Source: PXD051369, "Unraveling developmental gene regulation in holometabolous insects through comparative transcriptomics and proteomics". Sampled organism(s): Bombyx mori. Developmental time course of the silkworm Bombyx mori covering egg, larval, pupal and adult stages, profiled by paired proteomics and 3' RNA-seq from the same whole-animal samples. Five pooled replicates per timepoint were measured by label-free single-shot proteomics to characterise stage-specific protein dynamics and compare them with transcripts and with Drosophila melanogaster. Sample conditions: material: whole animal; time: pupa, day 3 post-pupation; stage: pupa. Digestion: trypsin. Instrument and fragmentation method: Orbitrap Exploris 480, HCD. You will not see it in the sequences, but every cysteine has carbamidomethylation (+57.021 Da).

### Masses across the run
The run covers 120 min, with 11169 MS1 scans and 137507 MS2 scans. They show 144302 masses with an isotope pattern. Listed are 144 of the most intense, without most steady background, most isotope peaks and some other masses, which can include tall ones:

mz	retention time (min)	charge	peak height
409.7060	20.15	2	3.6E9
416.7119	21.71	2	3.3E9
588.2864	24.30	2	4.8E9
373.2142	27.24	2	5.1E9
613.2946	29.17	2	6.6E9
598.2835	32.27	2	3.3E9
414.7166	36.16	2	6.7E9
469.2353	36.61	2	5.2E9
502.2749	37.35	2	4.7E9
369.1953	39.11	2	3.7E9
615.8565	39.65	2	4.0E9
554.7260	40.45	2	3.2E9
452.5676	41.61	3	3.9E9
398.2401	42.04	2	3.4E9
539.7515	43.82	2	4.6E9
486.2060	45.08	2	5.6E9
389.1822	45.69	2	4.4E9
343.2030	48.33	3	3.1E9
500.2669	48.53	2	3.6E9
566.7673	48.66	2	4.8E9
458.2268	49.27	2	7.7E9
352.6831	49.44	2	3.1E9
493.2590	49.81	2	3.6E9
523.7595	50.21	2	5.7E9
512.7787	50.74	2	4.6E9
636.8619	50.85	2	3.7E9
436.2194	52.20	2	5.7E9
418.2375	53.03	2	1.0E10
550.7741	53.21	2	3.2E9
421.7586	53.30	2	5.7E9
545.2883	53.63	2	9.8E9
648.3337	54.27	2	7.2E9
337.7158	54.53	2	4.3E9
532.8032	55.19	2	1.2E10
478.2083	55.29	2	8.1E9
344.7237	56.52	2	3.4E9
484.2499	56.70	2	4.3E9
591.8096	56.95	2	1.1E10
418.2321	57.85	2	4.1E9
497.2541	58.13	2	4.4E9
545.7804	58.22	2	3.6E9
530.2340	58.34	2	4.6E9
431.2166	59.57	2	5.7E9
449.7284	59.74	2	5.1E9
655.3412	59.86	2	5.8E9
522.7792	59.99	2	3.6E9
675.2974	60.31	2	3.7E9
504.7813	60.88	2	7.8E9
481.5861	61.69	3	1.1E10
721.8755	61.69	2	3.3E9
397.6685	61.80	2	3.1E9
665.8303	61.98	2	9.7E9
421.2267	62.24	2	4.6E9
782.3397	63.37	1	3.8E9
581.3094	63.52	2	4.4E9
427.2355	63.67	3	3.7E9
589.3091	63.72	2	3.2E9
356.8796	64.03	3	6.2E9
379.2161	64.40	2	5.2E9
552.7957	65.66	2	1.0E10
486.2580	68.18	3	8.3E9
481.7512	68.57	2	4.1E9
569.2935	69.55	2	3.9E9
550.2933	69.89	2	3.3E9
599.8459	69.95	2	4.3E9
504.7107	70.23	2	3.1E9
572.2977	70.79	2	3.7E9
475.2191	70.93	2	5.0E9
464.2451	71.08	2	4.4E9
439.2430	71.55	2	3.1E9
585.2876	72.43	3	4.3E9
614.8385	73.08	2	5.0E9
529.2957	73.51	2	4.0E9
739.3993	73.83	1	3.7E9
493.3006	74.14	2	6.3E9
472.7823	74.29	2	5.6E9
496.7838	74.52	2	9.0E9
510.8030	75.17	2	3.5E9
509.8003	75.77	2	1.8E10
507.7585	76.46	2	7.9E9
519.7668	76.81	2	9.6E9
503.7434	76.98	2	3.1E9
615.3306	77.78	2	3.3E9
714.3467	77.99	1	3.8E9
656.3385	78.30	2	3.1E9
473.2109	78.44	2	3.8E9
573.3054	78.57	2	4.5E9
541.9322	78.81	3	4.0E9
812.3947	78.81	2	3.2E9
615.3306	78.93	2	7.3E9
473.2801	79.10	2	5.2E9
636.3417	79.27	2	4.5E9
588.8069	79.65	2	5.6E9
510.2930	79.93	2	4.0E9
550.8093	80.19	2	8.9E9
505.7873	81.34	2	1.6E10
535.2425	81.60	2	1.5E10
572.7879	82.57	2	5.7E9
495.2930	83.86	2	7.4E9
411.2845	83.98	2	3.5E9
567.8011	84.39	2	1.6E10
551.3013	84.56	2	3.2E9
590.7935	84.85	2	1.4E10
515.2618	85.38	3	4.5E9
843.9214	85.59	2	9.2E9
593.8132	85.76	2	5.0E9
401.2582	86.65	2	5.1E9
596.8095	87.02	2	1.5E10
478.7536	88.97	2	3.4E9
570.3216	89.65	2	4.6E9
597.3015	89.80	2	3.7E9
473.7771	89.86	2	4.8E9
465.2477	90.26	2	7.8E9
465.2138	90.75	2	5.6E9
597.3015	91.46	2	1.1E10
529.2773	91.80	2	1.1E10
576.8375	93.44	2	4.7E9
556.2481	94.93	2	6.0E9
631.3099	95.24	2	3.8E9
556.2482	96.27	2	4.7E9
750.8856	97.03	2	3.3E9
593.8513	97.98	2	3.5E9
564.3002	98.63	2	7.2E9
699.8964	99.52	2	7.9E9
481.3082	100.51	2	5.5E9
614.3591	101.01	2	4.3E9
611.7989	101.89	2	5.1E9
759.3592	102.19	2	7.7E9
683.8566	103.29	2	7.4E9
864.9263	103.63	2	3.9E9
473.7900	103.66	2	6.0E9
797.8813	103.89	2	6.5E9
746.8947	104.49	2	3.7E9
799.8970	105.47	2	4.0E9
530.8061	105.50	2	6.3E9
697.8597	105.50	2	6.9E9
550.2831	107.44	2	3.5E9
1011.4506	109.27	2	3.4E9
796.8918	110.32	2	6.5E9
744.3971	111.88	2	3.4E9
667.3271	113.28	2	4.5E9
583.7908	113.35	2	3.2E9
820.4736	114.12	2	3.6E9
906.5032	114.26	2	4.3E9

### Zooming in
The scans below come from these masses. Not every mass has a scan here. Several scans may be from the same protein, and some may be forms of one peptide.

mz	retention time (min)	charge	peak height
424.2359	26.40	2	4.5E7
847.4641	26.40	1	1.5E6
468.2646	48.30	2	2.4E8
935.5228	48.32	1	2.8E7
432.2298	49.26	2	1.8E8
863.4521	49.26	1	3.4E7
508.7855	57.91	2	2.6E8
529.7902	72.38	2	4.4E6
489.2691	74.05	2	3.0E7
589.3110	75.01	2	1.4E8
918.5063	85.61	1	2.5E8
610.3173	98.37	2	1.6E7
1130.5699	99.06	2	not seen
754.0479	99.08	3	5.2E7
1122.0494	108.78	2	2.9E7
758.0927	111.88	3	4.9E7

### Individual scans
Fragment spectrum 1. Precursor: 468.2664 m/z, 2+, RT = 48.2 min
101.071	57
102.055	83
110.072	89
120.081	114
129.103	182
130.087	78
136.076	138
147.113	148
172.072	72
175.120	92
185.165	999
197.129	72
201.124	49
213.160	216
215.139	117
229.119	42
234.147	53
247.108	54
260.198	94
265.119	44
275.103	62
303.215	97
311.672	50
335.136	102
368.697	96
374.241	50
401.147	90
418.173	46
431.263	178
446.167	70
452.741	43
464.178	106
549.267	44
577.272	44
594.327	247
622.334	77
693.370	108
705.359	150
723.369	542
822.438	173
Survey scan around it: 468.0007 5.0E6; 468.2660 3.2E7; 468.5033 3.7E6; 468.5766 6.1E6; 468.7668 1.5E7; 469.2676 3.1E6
Likeliest peptide: LVEYGNIK
Confidence in the match: 99%
Source protein: protein-glutamine gamma-glutamyltransferase (A0A8R2R716)
Annotation: 102.055 is immonium E, 129.103 is y1-H2O+, 130.087 is y1-NH3+, 136.076 is immonium Y, 147.113 is y1+, 172.072 is int GN, 185.165 is a2+, 201.124 is int VE-CO, 213.160 is b2+, 229.119 is int VE, 260.198 is y2+, 335.136 is int YGN, 374.241 is y3+, 431.263 is y4+, 464.178 is int EYGN, 594.327 is y5+, 705.359 is y6-H2O+, 723.369 is y6+, 822.438 is y7+

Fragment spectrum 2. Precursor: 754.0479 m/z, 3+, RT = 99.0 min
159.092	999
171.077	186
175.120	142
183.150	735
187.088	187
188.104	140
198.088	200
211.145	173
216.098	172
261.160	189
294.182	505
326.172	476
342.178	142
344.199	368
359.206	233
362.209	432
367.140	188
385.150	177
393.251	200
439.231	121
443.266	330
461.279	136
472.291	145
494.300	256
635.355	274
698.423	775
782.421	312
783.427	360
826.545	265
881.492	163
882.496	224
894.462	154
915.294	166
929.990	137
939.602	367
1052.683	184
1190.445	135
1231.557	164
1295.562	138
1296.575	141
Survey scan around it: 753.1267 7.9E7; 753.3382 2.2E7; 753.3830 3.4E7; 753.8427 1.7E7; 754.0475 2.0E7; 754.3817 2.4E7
Likeliest peptide: QSWADDDDFQILKPNINIK
Confidence in the match: 90%
Source protein: protein-glutamine gamma-glutamyltransferase (A0A8R2R716)
Annotation: 159.092 is immonium W, 188.104 is a2+, 198.088 is b2-H2O+, 216.098 is b2+, 342.178 is int NIN, 385.150 is b3-NH3+, 439.231 is int PNIN, 698.423 is y6+, 894.462 is y15++, 929.990 is y16++, 939.602 is y8+, 1052.683 is y9+, 1190.445 is b10-H2O+
Another precursor seems to contribute: KYHLNAYNTPEFGNYASGVVFYLPSR (4+), giving 175.120 is y1+, 359.206 is y3+, 472.291 is y4+, 635.355 is y5+, 782.421 is y6+, 881.492 is y7+

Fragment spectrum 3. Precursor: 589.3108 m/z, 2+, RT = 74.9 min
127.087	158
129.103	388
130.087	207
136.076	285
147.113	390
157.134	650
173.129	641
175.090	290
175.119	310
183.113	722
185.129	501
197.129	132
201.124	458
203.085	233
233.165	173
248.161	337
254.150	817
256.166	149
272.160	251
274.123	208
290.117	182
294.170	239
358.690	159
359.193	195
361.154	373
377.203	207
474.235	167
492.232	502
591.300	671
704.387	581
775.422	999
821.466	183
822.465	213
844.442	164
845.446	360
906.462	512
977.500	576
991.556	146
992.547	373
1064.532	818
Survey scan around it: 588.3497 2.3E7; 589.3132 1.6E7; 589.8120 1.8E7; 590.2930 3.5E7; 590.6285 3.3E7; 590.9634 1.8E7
Likeliest peptide: ISAMAIVDETK
Confidence in the match: 99%
Source protein: protein-glutamine gamma-glutamyltransferase (A0A8R2R716)
Annotation: 129.103 is y1-H2O+, 130.087 is y1-NH3+, 147.113 is y1+, 157.134 is int AI-CO, 173.129 is a2+, 175.090 is int AM-CO, 183.113 is b2-H2O+, 185.129 is int AI, 201.124 is b2+, 203.085 is int AM, 248.161 is y2+, 254.150 is b3-H2O+, 272.160 is b3+, 274.123 is int AMA, 290.117 is int SAM, 359.193 is y3-H2O+, 361.154 is int SAMA, 377.203 is y3+, 474.235 is b5+, 492.232 is y4+, 591.300 is y5+, 704.387 is y6+, 775.422 is y7+, 906.462 is y8+, 977.500 is y9+, 1064.532 is y10+

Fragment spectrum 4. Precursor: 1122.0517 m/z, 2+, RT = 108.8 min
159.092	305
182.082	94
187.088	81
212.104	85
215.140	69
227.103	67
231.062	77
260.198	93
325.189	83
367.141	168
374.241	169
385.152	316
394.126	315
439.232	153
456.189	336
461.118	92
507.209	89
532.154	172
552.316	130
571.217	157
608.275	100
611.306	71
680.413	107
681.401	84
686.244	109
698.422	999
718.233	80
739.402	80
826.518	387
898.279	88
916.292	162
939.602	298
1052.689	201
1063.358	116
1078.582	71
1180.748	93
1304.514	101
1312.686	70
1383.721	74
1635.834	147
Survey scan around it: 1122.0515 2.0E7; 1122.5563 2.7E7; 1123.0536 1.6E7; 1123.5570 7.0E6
Relative to scan 2, this peptide measures about 17.03 Da lighter. Recurring here: that scan's y6+, y8+ and y9+.
Likeliest peptide: [Gln->pyro-Glu]-QSWADDDDFQILKPNINIK
Confidence in the match: 99%
Source protein: protein-glutamine gamma-glutamyltransferase (A0A8R2R716)
Annotation: 159.092 is immonium W, 212.104 is int PN, 231.062 is int DD, 260.198 is y2+, 325.189 is int PNI, 367.141 is b3-H2O+, 374.241 is y3+, 385.152 is b3+, 439.232 is int PNIN, 456.189 is b4+, 461.118 is int DDDD, 552.316 is int PNINI, 571.217 is b5+, 681.401 is y6-NH3+, 686.244 is b6+, 698.422 is y6+, 826.518 is y7+, 916.292 is b8+, 939.602 is y8+, 1052.689 is y9+, 1063.358 is b9+, 1180.748 is y10+, 1304.514 is b11+

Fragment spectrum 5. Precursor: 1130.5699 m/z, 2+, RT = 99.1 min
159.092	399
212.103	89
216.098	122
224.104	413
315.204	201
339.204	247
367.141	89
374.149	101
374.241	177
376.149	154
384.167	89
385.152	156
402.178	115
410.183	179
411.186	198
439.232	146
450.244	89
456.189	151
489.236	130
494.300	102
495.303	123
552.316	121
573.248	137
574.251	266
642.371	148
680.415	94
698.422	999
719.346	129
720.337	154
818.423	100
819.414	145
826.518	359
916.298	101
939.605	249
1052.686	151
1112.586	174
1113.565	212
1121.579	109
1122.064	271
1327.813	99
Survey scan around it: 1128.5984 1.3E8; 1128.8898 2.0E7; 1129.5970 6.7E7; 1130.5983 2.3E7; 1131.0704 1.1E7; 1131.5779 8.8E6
The same neutral mass as scan 2, in a different charge state and at about the same time. Recurring here: scan 2's b2+, y6+, y8+ and y9+.
Likeliest peptide: QSWADDDDFQILKPNINIK
Confidence in the match: 90%
Source protein: protein-glutamine gamma-glutamyltransferase (A0A8R2R716)
Annotation: 159.092 is immonium W, 212.103 is int PN, 216.098 is b2+, 374.241 is y3+, 384.167 is b3-H2O+, 385.152 is b3-NH3+, 402.178 is b3+, 439.232 is int PNIN, 456.189 is b4-NH3+, 552.316 is int PNINI, 698.422 is y6+, 826.518 is y7+, 916.298 is b8-NH3+, 939.605 is y8+, 1052.686 is y9+, 1122.064 is precursor-NH3++, 1327.813 is y11+

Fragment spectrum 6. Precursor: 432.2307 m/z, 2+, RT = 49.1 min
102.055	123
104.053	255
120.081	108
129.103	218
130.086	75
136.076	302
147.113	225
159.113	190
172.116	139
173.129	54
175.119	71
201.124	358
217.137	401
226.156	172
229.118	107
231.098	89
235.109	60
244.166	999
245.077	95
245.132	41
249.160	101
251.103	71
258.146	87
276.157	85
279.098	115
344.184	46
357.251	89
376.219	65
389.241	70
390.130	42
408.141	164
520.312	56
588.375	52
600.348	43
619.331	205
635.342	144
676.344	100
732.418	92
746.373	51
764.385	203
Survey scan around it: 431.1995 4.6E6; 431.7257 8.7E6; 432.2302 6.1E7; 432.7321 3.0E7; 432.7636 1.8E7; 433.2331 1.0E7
Likeliest peptide: VEDYLPK
Confidence in the match: 98%
Source protein: protein-glutamine gamma-glutamyltransferase (A0A8R2R716)
Annotation: 102.055 is immonium E, 129.103 is y1-H2O+, 130.086 is y1-NH3+, 136.076 is immonium Y, 147.113 is y1+, 201.124 is a2+, 226.156 is y2-H2O+, 229.118 is b2+, 244.166 is y2+, 245.077 is int ED, 251.103 is int DY-CO, 279.098 is int DY, 357.251 is y3+, 390.130 is int EDY-H2O, 408.141 is int EDY, 520.312 is y4+, 635.342 is y5+, 746.373 is y6-H2O+, 764.385 is y6+

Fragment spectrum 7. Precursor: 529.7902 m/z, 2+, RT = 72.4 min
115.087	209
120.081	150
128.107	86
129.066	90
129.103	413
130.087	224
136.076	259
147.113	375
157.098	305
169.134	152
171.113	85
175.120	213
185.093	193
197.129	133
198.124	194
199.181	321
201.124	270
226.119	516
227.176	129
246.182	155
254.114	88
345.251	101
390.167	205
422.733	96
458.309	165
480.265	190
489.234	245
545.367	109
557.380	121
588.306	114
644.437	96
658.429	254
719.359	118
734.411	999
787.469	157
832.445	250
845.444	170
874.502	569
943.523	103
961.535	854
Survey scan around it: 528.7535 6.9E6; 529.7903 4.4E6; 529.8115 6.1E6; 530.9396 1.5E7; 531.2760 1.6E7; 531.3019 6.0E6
Likeliest peptide: [Acetyl]-NEEVSLVVK
Confidence in the match: 40%
Source protein: protein-glutamine gamma-glutamyltransferase (A0A8R2R716), if the peptide is right
Annotation: 129.066 is a1+, 129.103 is y1-H2O+, 130.087 is y1-NH3+, 147.113 is y1+, 246.182 is y2+, 345.251 is y3+, 545.367 is y5+, 644.437 is y6+

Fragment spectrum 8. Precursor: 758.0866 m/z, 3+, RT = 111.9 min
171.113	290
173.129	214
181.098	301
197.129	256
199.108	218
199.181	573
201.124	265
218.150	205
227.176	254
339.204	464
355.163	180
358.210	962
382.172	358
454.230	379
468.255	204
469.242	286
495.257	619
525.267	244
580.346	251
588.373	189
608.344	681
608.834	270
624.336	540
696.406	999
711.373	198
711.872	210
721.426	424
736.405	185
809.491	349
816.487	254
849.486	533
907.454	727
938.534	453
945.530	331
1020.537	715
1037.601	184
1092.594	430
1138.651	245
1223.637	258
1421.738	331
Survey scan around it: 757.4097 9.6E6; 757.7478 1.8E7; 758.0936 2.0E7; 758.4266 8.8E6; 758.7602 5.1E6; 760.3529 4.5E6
Likeliest peptide: VPAADVAPEGLLTVELPIQPNK at M+1
Confidence in the match: 90%
Source protein: protein-glutamine gamma-glutamyltransferase (A0A8R2R716)
Annotation: 171.113 is int VA, 173.129 is int TV-CO, 197.129 is b2+, 199.181 is int LL-CO, 201.124 is int TV, 227.176 is int LL, 339.204 is b4+, 355.163 is int PAAD, 358.210 is y3+, 454.230 is b5+, 468.255 is y4-H2O+, 469.242 is y4-NH3+, 525.267 is int PAADVA, 624.336 is b7+, 696.406 is y6+, 809.491 is y7+, 907.454 is b10+, 938.534 is y8+, 1020.537 is b11+, 1037.601 is y9+, 1138.651 is y10+

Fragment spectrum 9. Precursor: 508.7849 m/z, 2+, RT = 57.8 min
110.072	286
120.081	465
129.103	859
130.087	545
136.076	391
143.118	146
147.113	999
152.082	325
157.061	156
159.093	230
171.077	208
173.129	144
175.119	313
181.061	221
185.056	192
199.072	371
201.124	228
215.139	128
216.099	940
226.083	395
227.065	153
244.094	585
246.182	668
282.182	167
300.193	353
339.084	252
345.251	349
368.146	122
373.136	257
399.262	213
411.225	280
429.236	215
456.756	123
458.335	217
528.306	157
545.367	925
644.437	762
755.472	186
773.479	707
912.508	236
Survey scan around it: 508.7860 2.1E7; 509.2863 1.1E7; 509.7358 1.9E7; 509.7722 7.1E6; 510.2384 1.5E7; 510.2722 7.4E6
Likeliest peptide: NEEVSLVVK
Confidence in the match: 99%
Source protein: protein-glutamine gamma-glutamyltransferase (A0A8R2R716)
Annotation: 129.103 is y1-H2O+, 130.087 is y1-NH3+, 147.113 is y1+, 173.129 is int SL-CO, 201.124 is int SL, 216.099 is a2+, 226.083 is b2-H2O+, 227.065 is b2-NH3+, 244.094 is b2+, 246.182 is y2+, 282.182 is int VSL-H2O, 300.193 is int VSL, 345.251 is y3+, 373.136 is b3+, 399.262 is int VSLV, 429.236 is int EVSL, 458.335 is y4+, 545.367 is y5+, 644.437 is y6+, 755.472 is y7-H2O+, 773.479 is y7+

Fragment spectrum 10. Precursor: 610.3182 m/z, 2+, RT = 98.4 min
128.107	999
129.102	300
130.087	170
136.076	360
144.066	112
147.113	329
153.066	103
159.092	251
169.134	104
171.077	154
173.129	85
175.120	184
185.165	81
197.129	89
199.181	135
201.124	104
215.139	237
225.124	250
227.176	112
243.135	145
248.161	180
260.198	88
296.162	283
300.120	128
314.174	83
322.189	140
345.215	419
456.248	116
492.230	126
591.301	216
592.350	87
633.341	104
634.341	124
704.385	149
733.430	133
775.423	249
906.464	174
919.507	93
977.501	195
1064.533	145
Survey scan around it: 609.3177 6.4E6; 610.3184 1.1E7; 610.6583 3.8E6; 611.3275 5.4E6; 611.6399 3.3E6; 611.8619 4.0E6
Relative to scan 3, the neutral mass is about 42.01 Da heavier. Recurring here: scan 3's y2+, y4+, y5+, y6+, y7+, y8+, y9+ and y10+. Moved by the same mass: scan 3's b2+ to 243.135, b3+ to 314.174.
Likeliest peptide: [Acetyl]-ISAMAIVDETK
Confidence in the match: 85%
Source protein: protein-glutamine gamma-glutamyltransferase (A0A8R2R716)
Annotation: 128.107 is a1+, 129.102 is y1-H2O+, 130.087 is y1-NH3+, 147.113 is y1+, 215.139 is a2+, 225.124 is b2-H2O+, 243.135 is b2+, 248.161 is y2+, 296.162 is b3-H2O+, 314.174 is b3+, 492.230 is y4+, 591.301 is y5+, 704.385 is y6+, 775.423 is y7+, 906.464 is y8+, 977.501 is y9+, 1064.533 is y10+

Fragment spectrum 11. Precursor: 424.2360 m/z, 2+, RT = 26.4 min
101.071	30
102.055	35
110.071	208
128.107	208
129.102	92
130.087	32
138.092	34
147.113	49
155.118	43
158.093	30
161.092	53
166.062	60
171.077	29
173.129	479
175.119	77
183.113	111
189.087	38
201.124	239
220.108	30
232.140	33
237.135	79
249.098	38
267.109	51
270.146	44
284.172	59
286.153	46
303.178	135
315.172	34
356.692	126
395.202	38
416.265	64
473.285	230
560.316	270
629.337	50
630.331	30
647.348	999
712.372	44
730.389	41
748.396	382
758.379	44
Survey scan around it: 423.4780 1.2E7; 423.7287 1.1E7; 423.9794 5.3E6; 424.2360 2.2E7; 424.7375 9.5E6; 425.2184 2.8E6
Likeliest peptide: VTSSGIAGR
Confidence in the match: 99%
Source protein: protein-glutamine gamma-glutamyltransferase (A0A8R2R716)
Annotation: 158.093 is y1-NH3+, 161.092 is int TS-CO, 171.077 is int TS-H2O, 173.129 is a2+, 175.119 is y1+, 183.113 is b2-H2O+, 189.087 is int TS, 201.124 is b2+, 232.140 is y2+, 270.146 is b3-H2O+, 286.153 is y3-NH3+, 303.178 is y3+, 315.172 is y7-H2O++, 416.265 is y4+, 473.285 is y5+, 560.316 is y6+, 629.337 is y7-H2O+, 647.348 is y7+, 730.389 is y8-H2O+, 748.396 is y8+

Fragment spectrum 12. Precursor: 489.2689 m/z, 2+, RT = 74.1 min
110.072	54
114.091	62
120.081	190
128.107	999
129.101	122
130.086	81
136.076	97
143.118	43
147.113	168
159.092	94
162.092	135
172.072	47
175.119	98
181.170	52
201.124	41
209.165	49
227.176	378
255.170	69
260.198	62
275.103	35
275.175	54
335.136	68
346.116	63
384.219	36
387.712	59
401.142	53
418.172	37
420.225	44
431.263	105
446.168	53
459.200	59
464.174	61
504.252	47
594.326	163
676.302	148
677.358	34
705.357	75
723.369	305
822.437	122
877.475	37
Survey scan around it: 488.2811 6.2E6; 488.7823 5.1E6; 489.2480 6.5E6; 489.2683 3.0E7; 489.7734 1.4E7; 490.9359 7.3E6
Against scan 1, this peptide measures about 42.00 Da heavier. Shared peaks include scan 1's y1+, y2+, y4+, y5+, y6+ and y7+. Shifted by that mass: scan 1's b2+ to 255.170.
Likeliest peptide: [Acetyl]-LVEYGNIK
Confidence in the match: 85%
Source protein: protein-glutamine gamma-glutamyltransferase (A0A8R2R716)
Annotation: 128.107 is a1+, 129.101 is y1-H2O+, 130.086 is y1-NH3+, 136.076 is immonium Y, 147.113 is y1+, 172.072 is int GN, 227.176 is a2+, 255.170 is b2+, 260.198 is y2+, 335.136 is int YGN, 431.263 is y4+, 594.326 is y5+, 705.357 is y6-H2O+, 723.369 is y6+, 822.437 is y7+

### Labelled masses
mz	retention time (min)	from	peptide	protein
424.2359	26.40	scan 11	VTSSGIAGR	protein-glutamine gamma-glutamyltransferase (A0A8R2R716)
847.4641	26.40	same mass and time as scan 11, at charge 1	VTSSGIAGR	protein-glutamine gamma-glutamyltransferase (A0A8R2R716)
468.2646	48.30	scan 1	LVEYGNIK	protein-glutamine gamma-glutamyltransferase (A0A8R2R716)
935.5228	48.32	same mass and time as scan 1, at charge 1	LVEYGNIK	protein-glutamine gamma-glutamyltransferase (A0A8R2R716)
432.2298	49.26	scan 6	VEDYLPK	protein-glutamine gamma-glutamyltransferase (A0A8R2R716)
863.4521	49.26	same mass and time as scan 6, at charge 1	VEDYLPK	protein-glutamine gamma-glutamyltransferase (A0A8R2R716)
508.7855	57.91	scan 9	NEEVSLVVK	protein-glutamine gamma-glutamyltransferase (A0A8R2R716)
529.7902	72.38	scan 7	[Acetyl]-NEEVSLVVK (only a guess)	protein-glutamine gamma-glutamyltransferase (A0A8R2R716), if the peptide is right
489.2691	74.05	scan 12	[Acetyl]-LVEYGNIK	protein-glutamine gamma-glutamyltransferase (A0A8R2R716)
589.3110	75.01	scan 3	ISAMAIVDETK	protein-glutamine gamma-glutamyltransferase (A0A8R2R716)
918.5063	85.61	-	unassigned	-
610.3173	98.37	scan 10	[Acetyl]-ISAMAIVDETK	protein-glutamine gamma-glutamyltransferase (A0A8R2R716)
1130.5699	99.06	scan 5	QSWADDDDFQILKPNINIK	protein-glutamine gamma-glutamyltransferase (A0A8R2R716)
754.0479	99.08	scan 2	QSWADDDDFQILKPNINIK	protein-glutamine gamma-glutamyltransferase (A0A8R2R716)
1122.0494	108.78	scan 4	[Gln->pyro-Glu]-QSWADDDDFQILKPNINIK	protein-glutamine gamma-glutamyltransferase (A0A8R2R716)
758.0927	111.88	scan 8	VPAADVAPEGLLTVELPIQPNK at M+1	protein-glutamine gamma-glutamyltransferase (A0A8R2R716)

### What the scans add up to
- Scans 1, 2, 3, 4, 5, 6, 8, 9, 10, 11 and 12: 7 peptides of protein-glutamine gamma-glutamyltransferase (A0A8R2R716). These scans cover residues 551-604, 636-644 and 648-669 of its 698 residues. Scan 7 may belong here too.